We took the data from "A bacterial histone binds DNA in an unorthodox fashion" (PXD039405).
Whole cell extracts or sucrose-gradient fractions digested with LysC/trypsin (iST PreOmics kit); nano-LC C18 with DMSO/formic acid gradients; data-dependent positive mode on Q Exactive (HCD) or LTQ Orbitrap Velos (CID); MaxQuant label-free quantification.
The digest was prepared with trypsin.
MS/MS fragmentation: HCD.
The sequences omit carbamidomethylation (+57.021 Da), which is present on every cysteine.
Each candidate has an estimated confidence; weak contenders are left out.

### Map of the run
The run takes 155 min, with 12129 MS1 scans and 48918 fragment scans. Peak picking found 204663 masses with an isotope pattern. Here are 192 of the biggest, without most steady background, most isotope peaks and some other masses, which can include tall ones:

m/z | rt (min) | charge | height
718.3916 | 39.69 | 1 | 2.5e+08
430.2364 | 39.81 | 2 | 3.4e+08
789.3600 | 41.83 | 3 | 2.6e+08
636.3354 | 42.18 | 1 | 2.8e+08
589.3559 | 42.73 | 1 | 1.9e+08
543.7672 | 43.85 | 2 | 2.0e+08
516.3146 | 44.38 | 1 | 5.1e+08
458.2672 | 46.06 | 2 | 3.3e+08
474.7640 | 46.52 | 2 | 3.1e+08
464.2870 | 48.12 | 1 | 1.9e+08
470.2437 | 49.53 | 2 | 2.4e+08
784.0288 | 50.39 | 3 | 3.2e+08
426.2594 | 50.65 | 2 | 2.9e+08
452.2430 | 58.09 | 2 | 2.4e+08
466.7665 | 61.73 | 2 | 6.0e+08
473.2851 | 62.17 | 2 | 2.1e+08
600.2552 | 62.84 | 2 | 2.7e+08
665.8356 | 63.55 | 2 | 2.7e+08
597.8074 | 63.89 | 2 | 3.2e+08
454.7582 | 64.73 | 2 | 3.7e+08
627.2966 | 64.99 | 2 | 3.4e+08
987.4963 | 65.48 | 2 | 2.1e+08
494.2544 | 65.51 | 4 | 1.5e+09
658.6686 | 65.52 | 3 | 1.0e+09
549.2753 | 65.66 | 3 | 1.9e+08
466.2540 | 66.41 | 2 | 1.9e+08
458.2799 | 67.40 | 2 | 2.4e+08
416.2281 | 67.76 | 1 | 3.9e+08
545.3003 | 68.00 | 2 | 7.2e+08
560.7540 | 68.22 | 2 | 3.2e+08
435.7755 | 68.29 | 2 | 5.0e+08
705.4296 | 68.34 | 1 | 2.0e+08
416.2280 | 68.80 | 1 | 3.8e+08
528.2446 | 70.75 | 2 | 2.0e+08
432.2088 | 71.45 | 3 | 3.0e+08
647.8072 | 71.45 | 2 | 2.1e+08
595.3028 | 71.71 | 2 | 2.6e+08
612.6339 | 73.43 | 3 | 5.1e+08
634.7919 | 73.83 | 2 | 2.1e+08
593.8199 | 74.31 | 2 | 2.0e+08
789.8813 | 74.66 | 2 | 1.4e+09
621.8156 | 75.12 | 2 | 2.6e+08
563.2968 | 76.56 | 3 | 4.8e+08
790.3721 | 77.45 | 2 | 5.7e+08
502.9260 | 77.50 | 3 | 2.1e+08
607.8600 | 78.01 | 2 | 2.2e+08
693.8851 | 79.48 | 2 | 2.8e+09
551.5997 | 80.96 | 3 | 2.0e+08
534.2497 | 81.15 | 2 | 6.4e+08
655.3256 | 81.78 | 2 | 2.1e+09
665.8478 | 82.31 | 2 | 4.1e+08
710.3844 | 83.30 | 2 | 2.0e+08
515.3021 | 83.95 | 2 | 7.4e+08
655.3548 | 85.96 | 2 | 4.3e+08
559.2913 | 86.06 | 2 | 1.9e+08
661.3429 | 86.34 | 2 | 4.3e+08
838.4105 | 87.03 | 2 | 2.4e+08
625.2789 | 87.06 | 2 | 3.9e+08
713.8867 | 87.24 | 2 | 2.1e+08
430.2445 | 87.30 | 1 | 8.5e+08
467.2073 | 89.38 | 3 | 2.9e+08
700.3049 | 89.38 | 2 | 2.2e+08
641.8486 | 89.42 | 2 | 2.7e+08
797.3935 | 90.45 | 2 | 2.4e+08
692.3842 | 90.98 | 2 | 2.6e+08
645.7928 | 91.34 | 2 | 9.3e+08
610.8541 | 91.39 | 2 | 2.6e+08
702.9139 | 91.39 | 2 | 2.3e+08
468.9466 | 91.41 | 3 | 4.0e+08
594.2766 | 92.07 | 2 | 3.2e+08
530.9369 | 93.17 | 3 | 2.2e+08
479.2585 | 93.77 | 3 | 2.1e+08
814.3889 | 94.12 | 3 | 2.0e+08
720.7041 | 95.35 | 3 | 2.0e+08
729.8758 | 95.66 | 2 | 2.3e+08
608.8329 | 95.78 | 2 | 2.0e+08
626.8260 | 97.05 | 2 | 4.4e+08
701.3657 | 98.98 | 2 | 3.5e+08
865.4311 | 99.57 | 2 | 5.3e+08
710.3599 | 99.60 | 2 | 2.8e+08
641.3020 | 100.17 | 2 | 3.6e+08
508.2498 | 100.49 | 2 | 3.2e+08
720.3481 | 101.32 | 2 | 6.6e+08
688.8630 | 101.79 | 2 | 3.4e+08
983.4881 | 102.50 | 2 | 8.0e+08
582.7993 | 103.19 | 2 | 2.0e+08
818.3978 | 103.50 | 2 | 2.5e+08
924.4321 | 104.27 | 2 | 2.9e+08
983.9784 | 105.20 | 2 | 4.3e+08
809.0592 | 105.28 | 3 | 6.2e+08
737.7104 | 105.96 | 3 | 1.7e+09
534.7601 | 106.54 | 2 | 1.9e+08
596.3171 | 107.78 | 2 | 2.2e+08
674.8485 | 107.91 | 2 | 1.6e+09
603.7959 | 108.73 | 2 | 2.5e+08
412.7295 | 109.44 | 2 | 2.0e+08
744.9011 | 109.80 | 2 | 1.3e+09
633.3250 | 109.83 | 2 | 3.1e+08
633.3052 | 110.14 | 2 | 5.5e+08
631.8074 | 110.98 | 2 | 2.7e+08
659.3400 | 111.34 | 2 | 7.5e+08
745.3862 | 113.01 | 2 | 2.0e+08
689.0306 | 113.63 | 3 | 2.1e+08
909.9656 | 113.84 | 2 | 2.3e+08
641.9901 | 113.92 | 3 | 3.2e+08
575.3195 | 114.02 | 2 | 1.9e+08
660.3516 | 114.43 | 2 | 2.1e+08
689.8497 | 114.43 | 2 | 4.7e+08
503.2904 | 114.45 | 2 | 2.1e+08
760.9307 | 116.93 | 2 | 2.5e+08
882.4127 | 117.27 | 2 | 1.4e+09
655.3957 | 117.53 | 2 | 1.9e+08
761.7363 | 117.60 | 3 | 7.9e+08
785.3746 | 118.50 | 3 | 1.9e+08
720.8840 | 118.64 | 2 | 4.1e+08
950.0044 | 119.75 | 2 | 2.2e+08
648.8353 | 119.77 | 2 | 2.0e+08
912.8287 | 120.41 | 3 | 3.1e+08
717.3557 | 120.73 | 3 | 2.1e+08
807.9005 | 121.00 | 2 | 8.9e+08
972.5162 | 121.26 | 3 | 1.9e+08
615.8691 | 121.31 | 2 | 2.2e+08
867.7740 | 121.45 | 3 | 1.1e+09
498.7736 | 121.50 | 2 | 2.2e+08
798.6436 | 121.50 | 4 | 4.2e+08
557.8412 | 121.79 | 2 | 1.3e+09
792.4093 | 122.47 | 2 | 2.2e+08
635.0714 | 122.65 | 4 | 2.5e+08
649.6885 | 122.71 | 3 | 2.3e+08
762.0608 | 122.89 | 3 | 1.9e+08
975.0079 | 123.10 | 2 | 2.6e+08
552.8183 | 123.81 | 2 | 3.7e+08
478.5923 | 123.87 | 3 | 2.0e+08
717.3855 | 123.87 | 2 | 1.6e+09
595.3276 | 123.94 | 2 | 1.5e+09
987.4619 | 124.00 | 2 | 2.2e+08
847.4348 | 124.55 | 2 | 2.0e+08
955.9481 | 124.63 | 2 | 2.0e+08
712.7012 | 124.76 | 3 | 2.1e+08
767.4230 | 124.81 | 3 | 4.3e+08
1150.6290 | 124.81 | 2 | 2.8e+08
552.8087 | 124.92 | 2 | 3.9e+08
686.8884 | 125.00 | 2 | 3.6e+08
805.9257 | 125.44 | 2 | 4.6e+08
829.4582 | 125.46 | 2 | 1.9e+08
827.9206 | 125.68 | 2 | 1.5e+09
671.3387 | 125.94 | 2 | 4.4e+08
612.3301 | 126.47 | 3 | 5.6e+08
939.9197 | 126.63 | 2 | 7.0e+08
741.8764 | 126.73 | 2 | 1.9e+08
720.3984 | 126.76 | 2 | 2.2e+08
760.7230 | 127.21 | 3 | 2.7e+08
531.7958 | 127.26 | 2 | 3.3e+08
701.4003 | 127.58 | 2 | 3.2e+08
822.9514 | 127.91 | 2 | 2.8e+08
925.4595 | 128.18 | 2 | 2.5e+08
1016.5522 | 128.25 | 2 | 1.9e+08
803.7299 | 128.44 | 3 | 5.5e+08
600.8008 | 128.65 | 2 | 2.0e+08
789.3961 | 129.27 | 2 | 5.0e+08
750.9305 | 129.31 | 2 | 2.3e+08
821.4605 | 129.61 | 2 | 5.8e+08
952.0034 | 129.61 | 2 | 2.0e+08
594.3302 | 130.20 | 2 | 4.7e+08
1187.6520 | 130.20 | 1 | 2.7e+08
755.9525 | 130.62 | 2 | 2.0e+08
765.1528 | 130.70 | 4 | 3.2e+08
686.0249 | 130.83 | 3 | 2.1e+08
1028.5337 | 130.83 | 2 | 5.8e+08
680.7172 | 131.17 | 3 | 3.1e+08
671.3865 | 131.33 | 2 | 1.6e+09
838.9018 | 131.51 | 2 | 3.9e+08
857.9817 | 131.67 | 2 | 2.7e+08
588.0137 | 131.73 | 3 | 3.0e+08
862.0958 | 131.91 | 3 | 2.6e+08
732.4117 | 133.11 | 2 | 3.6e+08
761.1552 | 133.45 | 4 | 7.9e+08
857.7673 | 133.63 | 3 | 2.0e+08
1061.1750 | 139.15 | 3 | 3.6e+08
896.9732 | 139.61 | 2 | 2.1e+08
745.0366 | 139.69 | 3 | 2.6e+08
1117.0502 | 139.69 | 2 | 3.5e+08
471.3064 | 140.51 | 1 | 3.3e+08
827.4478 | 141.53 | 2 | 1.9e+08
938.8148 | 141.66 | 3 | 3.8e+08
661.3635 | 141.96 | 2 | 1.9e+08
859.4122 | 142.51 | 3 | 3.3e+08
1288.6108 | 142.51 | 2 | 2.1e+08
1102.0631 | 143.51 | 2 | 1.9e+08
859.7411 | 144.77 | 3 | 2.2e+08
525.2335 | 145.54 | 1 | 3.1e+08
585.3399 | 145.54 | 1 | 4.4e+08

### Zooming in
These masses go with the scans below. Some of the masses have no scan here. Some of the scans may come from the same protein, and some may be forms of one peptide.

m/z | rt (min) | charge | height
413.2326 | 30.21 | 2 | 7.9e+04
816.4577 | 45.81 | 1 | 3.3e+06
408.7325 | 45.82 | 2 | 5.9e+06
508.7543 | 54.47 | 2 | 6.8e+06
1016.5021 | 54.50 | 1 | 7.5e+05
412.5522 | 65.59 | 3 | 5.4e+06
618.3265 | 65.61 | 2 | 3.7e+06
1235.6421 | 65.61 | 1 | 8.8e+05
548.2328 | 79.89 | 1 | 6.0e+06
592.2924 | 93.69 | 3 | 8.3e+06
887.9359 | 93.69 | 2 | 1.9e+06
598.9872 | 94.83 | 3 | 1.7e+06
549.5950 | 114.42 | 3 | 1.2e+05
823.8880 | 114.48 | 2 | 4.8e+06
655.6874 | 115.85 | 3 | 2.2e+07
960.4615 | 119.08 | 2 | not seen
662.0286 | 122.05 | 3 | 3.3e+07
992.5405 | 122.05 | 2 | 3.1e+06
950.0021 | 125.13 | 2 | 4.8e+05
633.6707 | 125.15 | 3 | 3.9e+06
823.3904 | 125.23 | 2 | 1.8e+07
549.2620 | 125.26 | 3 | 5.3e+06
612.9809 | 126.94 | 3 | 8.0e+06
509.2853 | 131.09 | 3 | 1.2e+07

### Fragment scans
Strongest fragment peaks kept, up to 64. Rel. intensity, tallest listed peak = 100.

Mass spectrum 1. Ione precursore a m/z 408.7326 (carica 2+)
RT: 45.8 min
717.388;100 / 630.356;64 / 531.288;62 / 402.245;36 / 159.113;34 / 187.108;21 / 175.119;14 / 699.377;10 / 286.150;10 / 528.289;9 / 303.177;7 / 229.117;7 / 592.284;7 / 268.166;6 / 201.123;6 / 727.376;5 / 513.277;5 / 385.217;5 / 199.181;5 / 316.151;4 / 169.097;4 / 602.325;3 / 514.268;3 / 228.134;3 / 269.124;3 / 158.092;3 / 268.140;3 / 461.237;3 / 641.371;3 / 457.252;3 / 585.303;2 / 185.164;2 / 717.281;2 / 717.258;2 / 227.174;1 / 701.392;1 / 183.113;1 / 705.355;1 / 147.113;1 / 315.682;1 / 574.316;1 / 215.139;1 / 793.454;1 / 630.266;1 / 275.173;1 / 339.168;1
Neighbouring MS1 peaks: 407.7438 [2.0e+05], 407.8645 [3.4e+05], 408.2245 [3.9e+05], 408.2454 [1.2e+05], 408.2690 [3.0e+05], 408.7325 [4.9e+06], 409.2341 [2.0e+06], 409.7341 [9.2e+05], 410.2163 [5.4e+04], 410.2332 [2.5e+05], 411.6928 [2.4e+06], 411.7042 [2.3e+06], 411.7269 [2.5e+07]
Peaks accounted for:
  175.119 y1 +R
  303.177 y2 +Q
  402.245 y3 +V
  531.288 y4 +E
  630.356 y5 +V
  315.682 y5++
  717.388 y6 +S
  187.108 b2 +VS
  158.092 y1-NH3
  286.150 y2-NH3
  385.217 y3-NH3
  513.277 y4-H2O
  699.377 y6-H2O
  169.097 b2-H2O
  268.166 b3-H2O
  159.113 a2
  201.123 internal-VE-CO
  228.134 internal-VQ
  229.117 internal-VE
  316.151 internal-SVE
Likeliest peptide: VSVEVQR
Estimated confidence: near certain
Other possibilities: nothing close
From: DNA gyrase subunit B (gyrB, Q6MRR8)

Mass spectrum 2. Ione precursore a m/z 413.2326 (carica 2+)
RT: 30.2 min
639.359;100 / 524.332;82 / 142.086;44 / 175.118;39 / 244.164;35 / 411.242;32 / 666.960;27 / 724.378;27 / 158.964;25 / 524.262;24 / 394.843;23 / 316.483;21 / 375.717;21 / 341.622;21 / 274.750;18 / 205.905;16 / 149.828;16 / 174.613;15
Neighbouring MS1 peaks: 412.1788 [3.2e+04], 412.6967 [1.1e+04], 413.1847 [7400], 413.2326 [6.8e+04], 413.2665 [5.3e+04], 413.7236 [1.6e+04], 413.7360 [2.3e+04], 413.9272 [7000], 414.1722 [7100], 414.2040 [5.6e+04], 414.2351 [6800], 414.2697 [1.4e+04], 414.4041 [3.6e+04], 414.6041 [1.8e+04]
Peaks accounted for: -
Likeliest peptide: no peptide assigned

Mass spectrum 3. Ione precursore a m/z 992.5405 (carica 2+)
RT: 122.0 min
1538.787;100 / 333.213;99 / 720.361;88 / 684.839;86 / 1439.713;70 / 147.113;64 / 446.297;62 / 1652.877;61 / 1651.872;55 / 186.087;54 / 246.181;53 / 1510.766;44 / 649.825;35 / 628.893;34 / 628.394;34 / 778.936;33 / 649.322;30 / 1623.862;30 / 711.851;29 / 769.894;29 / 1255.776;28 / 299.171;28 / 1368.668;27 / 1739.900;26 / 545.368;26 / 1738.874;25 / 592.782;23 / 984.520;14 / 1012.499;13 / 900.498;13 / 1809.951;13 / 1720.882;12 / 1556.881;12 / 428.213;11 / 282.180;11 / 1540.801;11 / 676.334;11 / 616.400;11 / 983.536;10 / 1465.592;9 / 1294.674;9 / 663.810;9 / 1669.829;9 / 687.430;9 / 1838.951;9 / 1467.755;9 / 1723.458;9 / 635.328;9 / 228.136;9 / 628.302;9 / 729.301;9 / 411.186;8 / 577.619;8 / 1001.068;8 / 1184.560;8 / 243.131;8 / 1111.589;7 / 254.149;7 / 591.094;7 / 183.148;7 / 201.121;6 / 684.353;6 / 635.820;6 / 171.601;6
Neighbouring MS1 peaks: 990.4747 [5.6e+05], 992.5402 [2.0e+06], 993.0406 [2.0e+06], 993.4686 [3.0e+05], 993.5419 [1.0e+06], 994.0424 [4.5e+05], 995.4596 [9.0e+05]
Peaks accounted for:
  147.113 y1 +K
  246.181 y2 +V
  333.213 y3 +S
  446.297 y4 +I
  545.368 y5 +V
  616.400 y6 +A
  687.430 y7 +A
  1255.776 y12
  628.394 y12++
  1556.881 y15 +GED
  778.936 y15++
  186.087 b2 +AN
  299.171 b3 +L
  428.213 b4 +E
  729.301 b7 +GED
  1184.560 b11
  592.782 b11++
  649.322 b12++ +L
  1368.668 b13 +A
  684.839 b13++
  1439.713 b14 +A
  720.361 b14++
  1538.787 b15 +V
  769.894 b15++
  1651.872 b16 +I
  1738.874 b17 +S
  411.186 b4-NH3
  676.334 b13-NH3++
  711.851 b14-NH3++
  1720.882 b17-H2O
  1623.862 a16
  983.536 precursor-H2O++
  201.121 internal-IS
  228.136 internal-NL
  628.893 y12++ M+1
  649.825 b12++ M+1
  1652.877 b16 M+1
Likeliest peptide: ANLEGEDIREGLAAVISVK
Estimated confidence: near certain
Other possibilities: nothing close
From: DNA gyrase subunit B (gyrB, Q6MRR8)

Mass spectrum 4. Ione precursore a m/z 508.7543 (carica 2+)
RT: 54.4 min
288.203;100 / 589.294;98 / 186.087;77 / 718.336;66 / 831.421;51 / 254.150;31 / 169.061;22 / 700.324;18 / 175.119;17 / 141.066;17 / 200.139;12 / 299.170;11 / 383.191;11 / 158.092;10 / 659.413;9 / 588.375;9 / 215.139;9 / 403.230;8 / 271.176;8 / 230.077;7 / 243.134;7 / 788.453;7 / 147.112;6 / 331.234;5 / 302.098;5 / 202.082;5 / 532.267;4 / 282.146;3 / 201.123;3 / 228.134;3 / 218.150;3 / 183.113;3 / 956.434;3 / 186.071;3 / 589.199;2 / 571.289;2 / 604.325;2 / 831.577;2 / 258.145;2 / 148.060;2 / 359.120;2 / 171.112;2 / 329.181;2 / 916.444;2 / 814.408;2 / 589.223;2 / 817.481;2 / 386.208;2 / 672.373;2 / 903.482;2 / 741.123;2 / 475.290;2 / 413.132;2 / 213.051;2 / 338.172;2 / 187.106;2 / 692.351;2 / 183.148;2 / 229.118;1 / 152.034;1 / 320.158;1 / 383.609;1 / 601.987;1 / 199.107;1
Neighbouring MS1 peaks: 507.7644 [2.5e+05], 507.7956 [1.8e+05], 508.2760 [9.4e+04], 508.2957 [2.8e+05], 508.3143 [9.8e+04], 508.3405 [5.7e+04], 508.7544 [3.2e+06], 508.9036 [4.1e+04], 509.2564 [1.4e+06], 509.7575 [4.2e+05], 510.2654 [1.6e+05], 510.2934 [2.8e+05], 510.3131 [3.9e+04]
Compared with scan 3, this peptide measures about 967.57 Da lighter. Recurring here: scan 3's b2 and b3. Shifted by that mass: that scan's y12 to 288.203 (y2 here), y15 to 589.294 (y5 here).
Peaks accounted for:
  175.119 y1 +R
  288.203 y2 +I
  403.230 y3 +D
  532.267 y4 +E
  589.294 y5 +G
  718.336 y6 +E
  831.421 y7 +L
  186.087 b2 +AN
  299.170 b3 +L
  700.324 y6-H2O
  169.061 b2-NH3
  282.146 b3-NH3
  158.092 a2
  271.176 a3
  200.139 internal-NL-CO
  201.123 internal-DI-CO
  215.139 internal-LE-CO
  228.134 internal-NL
  229.118 internal-DI
  243.134 internal-LE
  302.098 internal-GED
Likeliest peptide: ANLEGEDIR
Estimated confidence: near certain
Other possibilities: nothing close
From: DNA gyrase subunit B (gyrB, Q6MRR8)

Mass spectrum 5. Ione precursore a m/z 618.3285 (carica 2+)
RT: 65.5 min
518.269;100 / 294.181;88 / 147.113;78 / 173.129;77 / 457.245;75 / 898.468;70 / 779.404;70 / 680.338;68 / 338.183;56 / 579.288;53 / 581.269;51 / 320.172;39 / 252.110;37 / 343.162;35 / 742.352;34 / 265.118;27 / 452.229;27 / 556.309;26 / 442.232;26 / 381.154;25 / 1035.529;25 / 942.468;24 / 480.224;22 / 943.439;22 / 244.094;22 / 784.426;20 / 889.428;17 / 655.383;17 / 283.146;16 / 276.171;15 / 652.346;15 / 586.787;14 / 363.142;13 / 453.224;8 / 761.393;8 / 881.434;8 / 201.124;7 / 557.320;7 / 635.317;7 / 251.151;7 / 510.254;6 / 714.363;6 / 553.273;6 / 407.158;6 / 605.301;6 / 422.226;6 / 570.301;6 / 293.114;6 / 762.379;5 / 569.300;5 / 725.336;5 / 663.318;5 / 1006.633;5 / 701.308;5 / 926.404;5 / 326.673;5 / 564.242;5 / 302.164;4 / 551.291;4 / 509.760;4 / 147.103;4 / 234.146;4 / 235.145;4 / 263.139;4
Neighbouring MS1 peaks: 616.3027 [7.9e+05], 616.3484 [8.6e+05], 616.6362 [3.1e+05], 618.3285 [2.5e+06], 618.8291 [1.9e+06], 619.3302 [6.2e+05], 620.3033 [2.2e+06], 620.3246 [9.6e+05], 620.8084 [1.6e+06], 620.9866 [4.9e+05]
Peaks accounted for:
  147.113 y1 +K
  294.181 y2 +F
  457.245 y3 +Y
  556.309 y4 +V
  655.383 y5 +V
  784.426 y6 +E
  898.468 y7 +N
  1035.529 y8 +H
  518.269 y8++
  201.124 b2 +SL
  338.183 b3 +H
  452.229 b4 +N
  581.269 b5 +E
  680.338 b6 +V
  779.404 b7 +V
  942.468 b8 +Y
  276.171 y2-H2O
  881.434 y7-NH3
  509.760 y8-NH3++
  320.172 b3-H2O
  564.242 b5-NH3
  663.318 b6-NH3
  761.393 b7-H2O
  762.379 b7-NH3
  173.129 a2
  553.273 a5
  652.346 a6
  235.145 internal-VY-CO
  244.094 internal-NE
  251.151 internal-LH
  252.110 internal-HN
  263.139 internal-VY
  343.162 internal-NEV
  363.142 internal-HNE-H2O
  381.154 internal-HNE
  442.232 internal-NEVV
  480.224 internal-HNEV
Likeliest peptide: SLHNEVVYFK
Estimated confidence: very likely
Other possibilities: nothing close
From: DNA gyrase subunit B (gyrB, Q6MRR8)

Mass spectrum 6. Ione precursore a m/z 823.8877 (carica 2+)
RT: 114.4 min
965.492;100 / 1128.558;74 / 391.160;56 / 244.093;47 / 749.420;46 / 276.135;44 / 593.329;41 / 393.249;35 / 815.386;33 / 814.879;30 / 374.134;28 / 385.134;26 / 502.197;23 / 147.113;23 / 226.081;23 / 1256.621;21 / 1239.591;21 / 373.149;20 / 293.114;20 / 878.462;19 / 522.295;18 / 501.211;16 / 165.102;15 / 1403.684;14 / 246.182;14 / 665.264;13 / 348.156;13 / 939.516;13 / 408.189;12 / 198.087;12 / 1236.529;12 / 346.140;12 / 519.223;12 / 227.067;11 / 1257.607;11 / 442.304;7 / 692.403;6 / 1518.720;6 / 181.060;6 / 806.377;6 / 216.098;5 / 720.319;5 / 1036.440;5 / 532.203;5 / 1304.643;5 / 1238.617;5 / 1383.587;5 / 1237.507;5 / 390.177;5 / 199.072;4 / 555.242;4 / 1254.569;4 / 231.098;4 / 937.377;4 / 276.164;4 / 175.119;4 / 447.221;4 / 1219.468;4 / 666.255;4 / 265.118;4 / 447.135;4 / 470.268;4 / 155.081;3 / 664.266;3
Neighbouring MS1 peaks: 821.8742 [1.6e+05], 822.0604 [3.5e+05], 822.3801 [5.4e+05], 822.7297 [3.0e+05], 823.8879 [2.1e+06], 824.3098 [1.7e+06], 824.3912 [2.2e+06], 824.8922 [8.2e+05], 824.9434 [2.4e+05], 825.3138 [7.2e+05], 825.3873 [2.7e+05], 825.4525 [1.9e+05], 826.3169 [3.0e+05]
Peaks accounted for:
  147.113 y1 +K
  246.182 y2 +V
  393.249 y3 +F
  522.295 y4 +E
  593.329 y5 +A
  692.403 y6 +V
  749.420 y7 +G
  878.462 y8 +E
  965.492 y9 +S
  1128.558 y10 +Y
  1256.621 y11 +Q
  1403.684 y12 +F
  1518.720 y13 +D
  244.093 b2 +QD
  391.160 b3 +F
  519.223 b4 +Q
  1238.617 y11-H2O
  1239.591 y11-NH3
  226.081 b2-H2O
  227.067 b2-NH3
  373.149 b3-H2O
  374.134 b3-NH3
  501.211 b4-H2O
  502.197 b4-NH3
  664.266 b5-H2O
  665.264 b5-NH3
  937.377 b8-H2O
  1036.440 b9-H2O
  1236.529 b11-H2O
  1237.507 b11-NH3
  1383.587 b12-H2O
  216.098 a2
  814.879 precursor-H2O++
  276.135 internal-FQ
  348.156 internal-AEF
  447.221 internal-VAEF
  815.386 precursor-H2O++ M+1
Likeliest peptide: QDFQYSEGVAEFVK
Estimated confidence: near certain
Other possibilities: nothing close
From: DNA gyrase subunit B (gyrB, Q6MRR8)

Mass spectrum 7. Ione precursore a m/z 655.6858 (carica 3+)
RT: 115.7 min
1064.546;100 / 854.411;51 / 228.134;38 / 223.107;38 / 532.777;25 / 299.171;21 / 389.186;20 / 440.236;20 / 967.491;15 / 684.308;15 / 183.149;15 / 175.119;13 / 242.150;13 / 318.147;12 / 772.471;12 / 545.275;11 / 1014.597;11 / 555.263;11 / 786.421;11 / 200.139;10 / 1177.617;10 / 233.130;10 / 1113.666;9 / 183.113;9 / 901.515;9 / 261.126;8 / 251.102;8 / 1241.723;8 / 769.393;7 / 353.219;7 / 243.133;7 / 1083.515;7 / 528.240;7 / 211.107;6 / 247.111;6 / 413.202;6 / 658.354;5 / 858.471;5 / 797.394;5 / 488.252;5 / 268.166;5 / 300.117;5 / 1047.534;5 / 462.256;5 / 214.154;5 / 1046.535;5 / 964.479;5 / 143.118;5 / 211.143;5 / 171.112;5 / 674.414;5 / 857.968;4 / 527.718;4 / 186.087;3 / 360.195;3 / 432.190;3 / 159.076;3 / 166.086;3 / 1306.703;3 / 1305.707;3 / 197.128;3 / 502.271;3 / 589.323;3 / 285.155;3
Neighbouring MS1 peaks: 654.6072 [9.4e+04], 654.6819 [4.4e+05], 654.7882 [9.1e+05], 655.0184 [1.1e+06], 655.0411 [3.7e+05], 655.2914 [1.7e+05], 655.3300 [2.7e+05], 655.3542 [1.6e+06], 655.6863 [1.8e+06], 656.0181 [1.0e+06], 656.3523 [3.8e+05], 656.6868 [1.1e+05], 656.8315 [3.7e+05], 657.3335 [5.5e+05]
Peaks accounted for:
  772.471 y7
  901.515 y8 +E
  1014.597 y9 +L
  1113.666 y10 +V
  1241.723 y11 +Q
  857.968 y16++
  251.102 b2 +SY
  1046.535 b10-H2O
  223.107 a2
  858.471 y16++ M+1
  1047.534 b10-H2O M+1
Likeliest peptide: SYSADSIQVLEGLEAVRK
Estimated confidence: very likely
Other possibilities: nothing close
From: DNA gyrase subunit B (gyrB, Q6MRR8)

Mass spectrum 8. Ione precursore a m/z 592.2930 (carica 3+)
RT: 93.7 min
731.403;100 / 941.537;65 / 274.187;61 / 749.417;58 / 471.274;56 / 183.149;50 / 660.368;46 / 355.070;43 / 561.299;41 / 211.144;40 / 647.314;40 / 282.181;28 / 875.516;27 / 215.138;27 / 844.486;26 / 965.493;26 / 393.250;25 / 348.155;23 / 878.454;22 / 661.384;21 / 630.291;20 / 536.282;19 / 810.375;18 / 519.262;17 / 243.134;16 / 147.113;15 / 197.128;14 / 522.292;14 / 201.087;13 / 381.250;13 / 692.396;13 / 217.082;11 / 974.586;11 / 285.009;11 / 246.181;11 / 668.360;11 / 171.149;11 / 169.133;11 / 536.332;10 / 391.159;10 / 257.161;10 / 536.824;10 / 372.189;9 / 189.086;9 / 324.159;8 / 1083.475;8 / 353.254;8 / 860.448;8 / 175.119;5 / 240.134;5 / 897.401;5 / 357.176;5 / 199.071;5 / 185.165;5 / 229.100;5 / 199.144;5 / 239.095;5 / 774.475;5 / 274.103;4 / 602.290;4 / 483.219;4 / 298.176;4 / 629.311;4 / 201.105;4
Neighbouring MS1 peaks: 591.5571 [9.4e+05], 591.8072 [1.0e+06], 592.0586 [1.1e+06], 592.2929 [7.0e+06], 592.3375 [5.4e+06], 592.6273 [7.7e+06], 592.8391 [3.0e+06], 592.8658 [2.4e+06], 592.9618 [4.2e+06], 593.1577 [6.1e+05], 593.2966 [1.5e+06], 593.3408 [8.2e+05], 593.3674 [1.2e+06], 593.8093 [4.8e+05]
Compared with scan 6, the neutral mass is about 128.10 Da heavier. Shared peaks include that scan's y1, y2, y3, y4, y6, y7, y8 and y9. Moved by the same mass: that scan's b2 to 372.189 (b3 here), b3 to 519.262 (b4 here), b4 to 647.314 (b5 here).
Peaks accounted for:
  147.113 y1 +K
  246.181 y2 +V
  393.250 y3 +F
  197.128 y3++
  522.292 y4 +E
  692.396 y6 +VA
  749.417 y7 +G
  878.454 y8 +E
  965.493 y9 +S
  257.161 b2 +KQ
  372.189 b3 +D
  519.262 b4 +F
  647.314 b5 +Q
  324.159 b5++
  810.375 b6 +Y
  897.401 b7 +S
  1083.475 b9 +EG
  731.403 y7-H2O
  860.448 y8-H2O
  240.134 b2-NH3
  629.311 b5-H2O
  630.291 b5-NH3
  274.103 internal-SEG
  348.155 internal-AEF
  357.176 internal-EGVA
  391.159 internal-QDF
Likeliest peptide: KQDFQYSEGVAEFVK
Estimated confidence: near certain
Other possibilities: nothing close
From: DNA gyrase subunit B (gyrB, Q6MRR8)
Likely co-fragmented peptide: IPVTISVGVATK (2+), giving b2 211.144, y7 661.384, y8 774.475, y9 875.516, y10 974.586

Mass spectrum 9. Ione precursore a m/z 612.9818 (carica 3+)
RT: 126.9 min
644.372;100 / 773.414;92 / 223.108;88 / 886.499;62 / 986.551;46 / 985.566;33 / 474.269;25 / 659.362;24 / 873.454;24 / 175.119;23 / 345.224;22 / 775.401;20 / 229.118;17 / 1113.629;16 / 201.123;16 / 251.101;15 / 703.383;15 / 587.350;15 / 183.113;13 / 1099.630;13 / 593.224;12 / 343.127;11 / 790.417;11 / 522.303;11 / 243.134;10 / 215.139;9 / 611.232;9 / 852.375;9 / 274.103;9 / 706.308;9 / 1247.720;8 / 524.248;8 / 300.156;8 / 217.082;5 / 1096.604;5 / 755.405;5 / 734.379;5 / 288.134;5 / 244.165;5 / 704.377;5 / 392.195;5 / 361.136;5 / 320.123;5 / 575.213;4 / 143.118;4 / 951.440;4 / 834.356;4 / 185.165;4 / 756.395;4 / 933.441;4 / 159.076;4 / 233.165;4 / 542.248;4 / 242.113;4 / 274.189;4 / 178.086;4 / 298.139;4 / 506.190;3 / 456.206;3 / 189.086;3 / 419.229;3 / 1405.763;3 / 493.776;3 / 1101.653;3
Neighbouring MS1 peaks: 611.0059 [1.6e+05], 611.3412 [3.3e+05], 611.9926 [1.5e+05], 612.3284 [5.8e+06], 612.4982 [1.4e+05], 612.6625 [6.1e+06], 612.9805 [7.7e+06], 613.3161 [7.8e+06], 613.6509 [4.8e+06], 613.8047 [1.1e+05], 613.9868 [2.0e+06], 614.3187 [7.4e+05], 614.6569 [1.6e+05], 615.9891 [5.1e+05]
Relative to scan 7, the neutral mass is about 128.11 Da lighter. Shared peaks include that scan's b2. Shifted by that mass: that scan's y7 to 644.372 (y6 here), y8 to 773.414 (y7 here), y9 to 886.499 (y8 here), y10 to 985.566 (y9 here), y11 to 1113.629 (y10 here).
Peaks accounted for:
  175.119 y1 +R
  274.189 y2 +V
  345.224 y3 +A
  474.269 y4 +E
  587.350 y5 +L
  644.372 y6 +G
  773.414 y7 +E
  886.499 y8 +L
  985.566 y9 +V
  1113.629 y10 +Q
  251.101 b2 +SY
  611.232 b6
  852.375 b8 +IQ
  951.440 b9 +V
  755.405 y7-H2O
  756.395 y7-NH3
  1096.604 y10-NH3
  320.123 b3-H2O
  506.190 b5-H2O
  593.224 b6-H2O
  706.308 b7-H2O
  834.356 b8-H2O
  933.441 b9-H2O
  223.108 a2
  159.076 internal-SA
  183.113 internal-SI-H2O
  201.123 internal-SI
  215.139 internal-LE-CO
  243.134 internal-LE
  274.103 internal-SAD
  300.156 internal-LEG
  361.136 internal-SADS
Likeliest peptide: SYSADSIQVLEGLEAVR
Estimated confidence: near certain
Other possibilities: nothing close
From: DNA gyrase subunit B (gyrB, Q6MRR8)
Likely co-fragmented peptide: LDTTGTFILVDHSIFR (3+), giving b2 229.118, y4 522.303, y5 659.362, y7 873.454, y9 1099.630

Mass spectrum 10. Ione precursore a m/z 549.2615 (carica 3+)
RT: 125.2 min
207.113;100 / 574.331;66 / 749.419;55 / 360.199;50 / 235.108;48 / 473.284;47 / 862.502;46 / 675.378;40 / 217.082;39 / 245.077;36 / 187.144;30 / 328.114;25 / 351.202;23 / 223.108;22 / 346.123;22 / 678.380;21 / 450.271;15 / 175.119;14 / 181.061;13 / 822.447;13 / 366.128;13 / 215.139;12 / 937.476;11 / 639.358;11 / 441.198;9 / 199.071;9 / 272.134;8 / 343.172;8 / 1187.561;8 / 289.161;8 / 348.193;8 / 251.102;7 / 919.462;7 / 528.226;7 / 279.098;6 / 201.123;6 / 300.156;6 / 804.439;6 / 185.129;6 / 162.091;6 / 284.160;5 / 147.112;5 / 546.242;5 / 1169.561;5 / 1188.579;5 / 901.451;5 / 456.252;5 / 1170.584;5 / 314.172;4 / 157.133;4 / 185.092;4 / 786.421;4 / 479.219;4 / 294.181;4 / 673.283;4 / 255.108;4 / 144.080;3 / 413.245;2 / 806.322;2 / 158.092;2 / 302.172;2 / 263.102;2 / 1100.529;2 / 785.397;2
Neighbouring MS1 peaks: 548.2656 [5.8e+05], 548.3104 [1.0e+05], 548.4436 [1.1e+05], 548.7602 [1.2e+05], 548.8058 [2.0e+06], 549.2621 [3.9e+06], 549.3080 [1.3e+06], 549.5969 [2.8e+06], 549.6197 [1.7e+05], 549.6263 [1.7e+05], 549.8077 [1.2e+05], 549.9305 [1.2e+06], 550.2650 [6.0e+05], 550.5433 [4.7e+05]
Peaks accounted for:
  175.119 y1 +R
  289.161 y2 +N
  360.199 y3 +A
  473.284 y4 +L
  574.331 y5 +T
  675.378 y6 +T
  822.447 y7 +F
  937.476 y8 +D
  1100.529 y9 +Y
  1187.561 y10 +S
  245.077 b2 +DE
  346.123 b3 +T
  546.242 b5 +LS
  158.092 y1-NH3
  272.134 y2-NH3
  343.172 y3-NH3
  456.252 y4-NH3
  804.439 y7-H2O
  919.462 y8-H2O
  1169.561 y10-H2O
  328.114 b3-H2O
  441.198 b4-H2O
  528.226 b5-H2O
  806.322 b7-H2O
  217.082 a2
  157.133 internal-LA-CO
  185.129 internal-LA
  187.144 internal-TL-CO
  201.123 internal-LS
  215.139 internal-TL
  223.108 internal-SY-CO
  235.108 internal-DF-CO
  251.102 internal-SY
  263.102 internal-DF
  279.098 internal-YD
  284.160 internal-TLS-H2O
  302.172 internal-TLS
  366.128 internal-SYD
Likeliest peptide: DETLSYDFTTLANR
Estimated confidence: near certain
Other possibilities: nothing close
From: DNA gyrase subunit B (gyrB, Q6MRR8)

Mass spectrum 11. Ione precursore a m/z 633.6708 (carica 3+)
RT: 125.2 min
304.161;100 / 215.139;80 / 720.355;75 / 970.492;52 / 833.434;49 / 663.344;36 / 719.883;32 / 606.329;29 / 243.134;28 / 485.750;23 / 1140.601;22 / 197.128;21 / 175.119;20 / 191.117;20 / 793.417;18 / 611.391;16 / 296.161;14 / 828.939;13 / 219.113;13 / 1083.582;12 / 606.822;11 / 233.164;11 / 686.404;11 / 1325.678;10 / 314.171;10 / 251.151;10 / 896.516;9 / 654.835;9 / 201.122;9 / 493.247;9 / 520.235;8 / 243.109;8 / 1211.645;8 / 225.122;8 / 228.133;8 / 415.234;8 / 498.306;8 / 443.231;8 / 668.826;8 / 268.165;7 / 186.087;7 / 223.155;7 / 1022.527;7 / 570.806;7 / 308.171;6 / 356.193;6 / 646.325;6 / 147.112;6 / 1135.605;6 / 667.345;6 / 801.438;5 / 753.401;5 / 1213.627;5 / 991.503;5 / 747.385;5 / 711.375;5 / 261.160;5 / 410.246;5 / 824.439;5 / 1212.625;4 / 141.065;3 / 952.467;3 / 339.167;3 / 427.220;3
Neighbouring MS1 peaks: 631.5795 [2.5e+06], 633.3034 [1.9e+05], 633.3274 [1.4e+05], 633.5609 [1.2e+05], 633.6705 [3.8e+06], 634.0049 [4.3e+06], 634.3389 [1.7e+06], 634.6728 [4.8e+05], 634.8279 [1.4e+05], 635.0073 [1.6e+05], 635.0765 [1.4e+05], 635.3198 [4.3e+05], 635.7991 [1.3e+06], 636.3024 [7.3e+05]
Peaks accounted for:
  175.119 y1 +R
  304.161 y2 +E
  520.235 y4 +TD
  720.355 y6 +SL
  833.434 y7 +I
  970.492 y8 +H
  485.750 y8++
  1083.582 y9 +L
  1140.601 y10 +G
  570.806 y10++
  1211.645 y11 +A
  606.329 y11++
  1325.678 y12 +N
  663.344 y12++
  719.883 y13++ +L
  793.417 y14++ +F
  828.939 y15++ +A
  243.134 b2 +EL
  314.171 b3 +A
  654.835 y12-NH3++
  711.375 y13-NH3++
  225.122 b2-H2O
  296.161 b3-H2O
  443.231 b4-H2O
  215.139 a2
  186.087 internal-NA
  191.117 internal-AF-CO
  201.122 internal-IS
  219.113 internal-AF
  223.155 internal-LH-CO
  228.133 internal-LN
  233.164 internal-FL-CO
  243.109 internal-NAG
  251.151 internal-LH
  261.160 internal-FL
  308.171 internal-GLH
  356.193 internal-LNAG
Likeliest peptide: ELAFLNAGLHISLTDER
Estimated confidence: near certain
Other possibilities: nothing close
From: DNA gyrase subunit B (gyrB, Q6MRR8)

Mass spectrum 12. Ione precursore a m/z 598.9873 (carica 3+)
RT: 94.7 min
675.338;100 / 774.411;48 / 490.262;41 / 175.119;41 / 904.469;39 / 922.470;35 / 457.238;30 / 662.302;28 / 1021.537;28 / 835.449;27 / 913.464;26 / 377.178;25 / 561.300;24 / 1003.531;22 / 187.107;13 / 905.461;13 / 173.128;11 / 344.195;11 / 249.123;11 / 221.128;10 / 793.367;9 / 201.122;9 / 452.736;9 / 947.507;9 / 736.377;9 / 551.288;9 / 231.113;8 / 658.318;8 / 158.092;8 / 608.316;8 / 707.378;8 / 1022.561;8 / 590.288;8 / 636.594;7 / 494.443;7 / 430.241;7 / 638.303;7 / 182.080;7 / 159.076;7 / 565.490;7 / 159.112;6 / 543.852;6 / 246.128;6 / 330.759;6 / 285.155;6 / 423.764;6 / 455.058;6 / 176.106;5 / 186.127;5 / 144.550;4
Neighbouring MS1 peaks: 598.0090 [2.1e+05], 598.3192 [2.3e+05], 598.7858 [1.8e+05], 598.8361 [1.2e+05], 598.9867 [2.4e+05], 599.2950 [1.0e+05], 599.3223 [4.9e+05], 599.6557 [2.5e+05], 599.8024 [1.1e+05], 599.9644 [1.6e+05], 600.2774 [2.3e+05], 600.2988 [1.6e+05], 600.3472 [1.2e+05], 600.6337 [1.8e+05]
Peaks accounted for:
  175.119 y1 +R
  377.178 y3 +SD
  490.262 y4 +L
  561.300 y5 +A
  675.338 y6 +N
  774.411 y7 +V
  187.107 b2 +VS
  551.288 b6
  608.316 b7 +G
  707.378 b8 +V
  835.449 b10 +GA
  922.470 b11 +S
  1021.537 b12 +V
  158.092 y1-NH3
  658.318 y6-NH3
  904.469 b11-H2O
  452.736 b11-H2O++
  1003.531 b12-H2O
  159.112 a2
  159.076 internal-AS
  173.128 internal-LS-CO
  201.122 internal-LS
  285.155 internal-VNA
Likeliest peptide: VSGGLHGVGASVVNALSDR
Estimated confidence: near certain
Other possibilities: nothing close
From: DNA gyrase subunit B (gyrB, Q6MRR8)

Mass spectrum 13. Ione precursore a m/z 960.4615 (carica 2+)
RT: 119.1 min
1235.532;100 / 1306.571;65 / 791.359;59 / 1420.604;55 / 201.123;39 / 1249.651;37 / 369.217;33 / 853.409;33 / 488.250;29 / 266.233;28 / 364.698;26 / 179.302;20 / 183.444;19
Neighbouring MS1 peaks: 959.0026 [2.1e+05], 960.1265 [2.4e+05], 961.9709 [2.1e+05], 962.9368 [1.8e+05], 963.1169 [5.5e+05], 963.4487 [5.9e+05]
Peaks accounted for:
  791.359 y7
  1235.532 y11
  1306.571 y12 +A
  1420.604 y13 +N
  201.123 b2 +IS
  369.217 b4-H2O
Likeliest peptide: ISVSINADESITVEDDGR
Estimated confidence: very likely
Other possibilities: nothing close
From: DNA gyrase subunit B (gyrB, Q6MRR8)

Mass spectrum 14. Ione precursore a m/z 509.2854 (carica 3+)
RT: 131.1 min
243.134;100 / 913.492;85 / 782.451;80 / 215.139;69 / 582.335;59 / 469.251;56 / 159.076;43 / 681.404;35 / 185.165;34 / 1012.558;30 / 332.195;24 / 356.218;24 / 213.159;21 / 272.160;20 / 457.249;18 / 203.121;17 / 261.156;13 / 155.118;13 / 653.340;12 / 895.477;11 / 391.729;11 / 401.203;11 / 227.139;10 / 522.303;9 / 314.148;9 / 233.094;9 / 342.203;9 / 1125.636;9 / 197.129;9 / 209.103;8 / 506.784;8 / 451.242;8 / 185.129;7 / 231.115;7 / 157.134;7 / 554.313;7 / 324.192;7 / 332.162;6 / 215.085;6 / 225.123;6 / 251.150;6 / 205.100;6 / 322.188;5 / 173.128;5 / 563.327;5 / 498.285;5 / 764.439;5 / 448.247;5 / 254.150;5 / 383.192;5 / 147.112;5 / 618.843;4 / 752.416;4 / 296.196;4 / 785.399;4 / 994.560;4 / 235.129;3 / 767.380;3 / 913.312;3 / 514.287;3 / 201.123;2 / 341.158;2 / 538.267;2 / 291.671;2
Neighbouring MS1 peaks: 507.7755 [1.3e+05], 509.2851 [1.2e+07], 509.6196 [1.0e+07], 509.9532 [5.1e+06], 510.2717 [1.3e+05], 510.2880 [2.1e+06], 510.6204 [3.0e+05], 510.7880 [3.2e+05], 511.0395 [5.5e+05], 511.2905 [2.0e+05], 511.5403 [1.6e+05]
Peaks accounted for:
  147.112 y1 +K
  261.156 y3 +GG
  332.195 y4 +A
  469.251 y5 +H
  235.129 y5++
  582.335 y6 +L
  291.671 y6++
  681.404 y7 +V
  782.451 y8 +T
  391.729 y8++
  913.492 y9 +M
  457.249 y9++
  1012.558 y10 +V
  506.784 y10++
  1125.636 y11 +I
  563.327 y11++
  159.076 b2 +SA
  272.160 b3 +L
  401.203 b4 +E
  514.287 b5 +I
  764.439 y8-H2O
  895.477 y9-H2O
  448.247 y9-H2O++
  618.843 y12-H2O++
  254.150 b3-H2O
  383.192 b4-H2O
  157.134 internal-AL-CO
  173.128 internal-TV-CO
  185.129 internal-AL
  185.165 internal-IV-CO
  201.123 internal-TV
  203.121 internal-VM-CO
  205.100 internal-MT-CO
  209.103 internal-HA
  213.159 internal-IV
  215.085 internal-MT-H2O
  215.139 internal-LE-CO
  225.123 internal-LE-H2O
  231.115 internal-VM
  233.094 internal-MT
  243.134 internal-LE
  251.150 internal-LH
  322.188 internal-LHA
  324.192 internal-EIV-H2O
  332.162 internal-VMT
  342.203 internal-EIV
  356.218 internal-LEI
Likeliest peptide: SALEIVMTVLHAGGK
Estimated confidence: toss-up
Other possibilities: SALELVMTVLHAGGK (toss-up)
The sequence fits with Ile and with Leu.
From: DNA gyrase subunit B (gyrB, Q6MRR8)

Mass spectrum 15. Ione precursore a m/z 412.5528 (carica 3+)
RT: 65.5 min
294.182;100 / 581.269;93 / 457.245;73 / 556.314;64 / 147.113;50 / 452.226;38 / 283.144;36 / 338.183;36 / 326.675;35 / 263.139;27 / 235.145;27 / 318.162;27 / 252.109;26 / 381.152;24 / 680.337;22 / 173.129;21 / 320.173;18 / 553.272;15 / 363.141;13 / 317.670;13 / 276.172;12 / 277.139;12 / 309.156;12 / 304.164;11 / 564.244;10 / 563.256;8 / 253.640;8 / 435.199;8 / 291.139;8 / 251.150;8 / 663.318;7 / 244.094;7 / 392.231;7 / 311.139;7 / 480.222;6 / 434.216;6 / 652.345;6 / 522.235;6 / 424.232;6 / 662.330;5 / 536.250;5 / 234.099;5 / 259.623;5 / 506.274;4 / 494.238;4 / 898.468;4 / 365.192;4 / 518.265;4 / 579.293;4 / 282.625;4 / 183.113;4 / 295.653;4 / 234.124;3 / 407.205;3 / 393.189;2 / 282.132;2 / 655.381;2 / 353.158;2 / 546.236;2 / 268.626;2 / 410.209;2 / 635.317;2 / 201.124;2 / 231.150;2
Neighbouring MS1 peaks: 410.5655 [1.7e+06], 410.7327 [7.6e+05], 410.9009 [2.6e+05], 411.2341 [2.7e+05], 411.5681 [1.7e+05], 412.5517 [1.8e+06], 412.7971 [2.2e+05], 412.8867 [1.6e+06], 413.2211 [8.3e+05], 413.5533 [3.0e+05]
Same neutral mass as scan 5, in a different charge state and at about the same time. The peaks in common include that scan's b6, y1, y2, y3, y4, y5, y7 and y8++.
Peaks accounted for:
  147.113 y1 +K
  294.182 y2 +F
  457.245 y3 +Y
  556.314 y4 +V
  655.381 y5 +V
  898.468 y7 +NE
  518.265 y8++ +H
  201.124 b2 +SL
  338.183 b3 +H
  452.226 b4 +N
  581.269 b5 +E
  291.139 b5++
  680.337 b6 +V
  276.172 y2-H2O
  183.113 b2-H2O
  320.173 b3-H2O
  434.216 b4-H2O
  435.199 b4-NH3
  563.256 b5-H2O
  564.244 b5-NH3
  282.132 b5-H2O++
  282.625 b5-NH3++
  662.330 b6-H2O
  173.129 a2
  424.232 a4
  553.272 a5
  652.345 a6
  235.145 internal-VY-CO
  244.094 internal-NE
  251.150 internal-LH
  252.109 internal-HN
  263.139 internal-VY
  283.144 internal-YF-CO
  311.139 internal-YF
  363.141 internal-HNE-H2O
  365.192 internal-LHN
  381.152 internal-HNE
  410.209 internal-VYF
  480.222 internal-HNEV
  494.238 internal-LHNE
Likeliest peptide: SLHNEVVYFK
Estimated confidence: near certain
Other possibilities: nothing close
From: DNA gyrase subunit B (gyrB, Q6MRR8)

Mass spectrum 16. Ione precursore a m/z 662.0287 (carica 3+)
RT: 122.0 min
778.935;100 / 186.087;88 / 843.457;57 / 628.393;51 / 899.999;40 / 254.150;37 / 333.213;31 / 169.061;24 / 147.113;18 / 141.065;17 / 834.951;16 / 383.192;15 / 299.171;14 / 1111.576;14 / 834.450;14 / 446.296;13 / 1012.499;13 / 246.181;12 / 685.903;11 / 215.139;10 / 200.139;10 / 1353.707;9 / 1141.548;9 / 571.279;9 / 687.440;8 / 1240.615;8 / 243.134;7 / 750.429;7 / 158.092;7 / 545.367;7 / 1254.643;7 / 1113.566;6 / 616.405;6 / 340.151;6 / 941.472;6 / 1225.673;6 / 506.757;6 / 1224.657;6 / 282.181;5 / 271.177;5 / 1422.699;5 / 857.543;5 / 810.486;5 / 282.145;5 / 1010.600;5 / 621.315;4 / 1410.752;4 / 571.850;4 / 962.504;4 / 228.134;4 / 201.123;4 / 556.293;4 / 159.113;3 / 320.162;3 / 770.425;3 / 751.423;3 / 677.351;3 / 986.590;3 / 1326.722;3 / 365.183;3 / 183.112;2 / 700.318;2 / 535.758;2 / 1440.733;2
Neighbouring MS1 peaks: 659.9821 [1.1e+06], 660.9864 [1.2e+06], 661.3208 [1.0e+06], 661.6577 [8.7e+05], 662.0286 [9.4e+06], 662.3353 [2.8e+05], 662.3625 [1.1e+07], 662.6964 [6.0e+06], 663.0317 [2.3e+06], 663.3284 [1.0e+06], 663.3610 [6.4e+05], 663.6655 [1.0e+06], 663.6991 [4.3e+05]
The same neutral mass as scan 3, in a different charge state and at about the same time. Recurring here: that scan's y2, y3, y4, y5, y6, y7, y12++ and y15++.
Peaks accounted for:
  147.113 y1 +K
  246.181 y2 +V
  333.213 y3 +S
  446.296 y4 +I
  545.367 y5 +V
  616.405 y6 +A
  687.440 y7 +A
  857.543 y9 +GL
  986.590 y10 +E
  571.850 y11++ +R
  628.393 y12++ +I
  685.903 y13++ +D
  750.429 y14++ +E
  778.935 y15++ +G
  843.457 y16++ +E
  899.999 y17++ +L
  186.087 b2 +AN
  299.171 b3 +L
  215.139 y4-NH3++
  770.425 y15-NH3++
  834.450 y16-H2O++
  834.951 y16-NH3++
  169.061 b2-NH3
  282.145 b3-NH3
  158.092 a2
  271.177 a3
  183.112 internal-IS-H2O
  200.139 internal-NL-CO
  201.123 internal-IS
  228.134 internal-NL
  243.134 internal-LE
Likeliest peptide: ANLEGEDIREGLAAVISVK
Estimated confidence: near certain
Other possibilities: nothing close
From: DNA gyrase subunit B (gyrB, Q6MRR8)

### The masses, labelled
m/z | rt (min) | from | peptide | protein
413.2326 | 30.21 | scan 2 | unlabelled | -
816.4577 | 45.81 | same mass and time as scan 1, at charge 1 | VSVEVQR | gyrB
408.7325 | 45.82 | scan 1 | VSVEVQR | gyrB
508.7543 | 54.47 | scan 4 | ANLEGEDIR | gyrB
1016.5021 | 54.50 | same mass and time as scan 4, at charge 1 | ANLEGEDIR | gyrB
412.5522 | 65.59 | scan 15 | SLHNEVVYFK | gyrB
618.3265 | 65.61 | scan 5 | SLHNEVVYFK | gyrB
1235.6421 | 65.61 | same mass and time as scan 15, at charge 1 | SLHNEVVYFK | gyrB
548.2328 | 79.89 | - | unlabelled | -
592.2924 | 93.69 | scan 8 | KQDFQYSEGVAEFVK | gyrB
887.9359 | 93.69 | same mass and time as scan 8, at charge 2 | KQDFQYSEGVAEFVK | gyrB
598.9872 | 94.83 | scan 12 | VSGGLHGVGASVVNALSDR | gyrB
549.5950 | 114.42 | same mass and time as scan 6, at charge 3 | QDFQYSEGVAEFVK | gyrB
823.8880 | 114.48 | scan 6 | QDFQYSEGVAEFVK | gyrB
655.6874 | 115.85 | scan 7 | SYSADSIQVLEGLEAVRK | gyrB
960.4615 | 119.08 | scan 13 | ISVSINADESITVEDDGR | gyrB
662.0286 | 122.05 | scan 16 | ANLEGEDIREGLAAVISVK | gyrB
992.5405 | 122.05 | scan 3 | ANLEGEDIREGLAAVISVK | gyrB
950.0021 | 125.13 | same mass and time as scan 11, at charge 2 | ELAFLNAGLHISLTDER | gyrB
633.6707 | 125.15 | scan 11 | ELAFLNAGLHISLTDER | gyrB
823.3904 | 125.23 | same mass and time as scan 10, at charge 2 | DETLSYDFTTLANR | gyrB
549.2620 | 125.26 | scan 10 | DETLSYDFTTLANR | gyrB
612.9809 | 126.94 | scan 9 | SYSADSIQVLEGLEAVR | gyrB
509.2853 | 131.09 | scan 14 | SALEIVMTVLHAGGK (I or L uncertain) | gyrB

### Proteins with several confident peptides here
- Scans 1, 3, 4, 5, 6, 7, 8, 9, 10, 11, 12, 13, 14, 15 and 16: 13 peptides of DNA gyrase subunit B (gyrB, Q6MRR8). These scans cover residues 8-25, 62-79, 92-106, 114-139, 181-194, 197-213, 217-231, 239-248 and 312-330 of its 806 residues.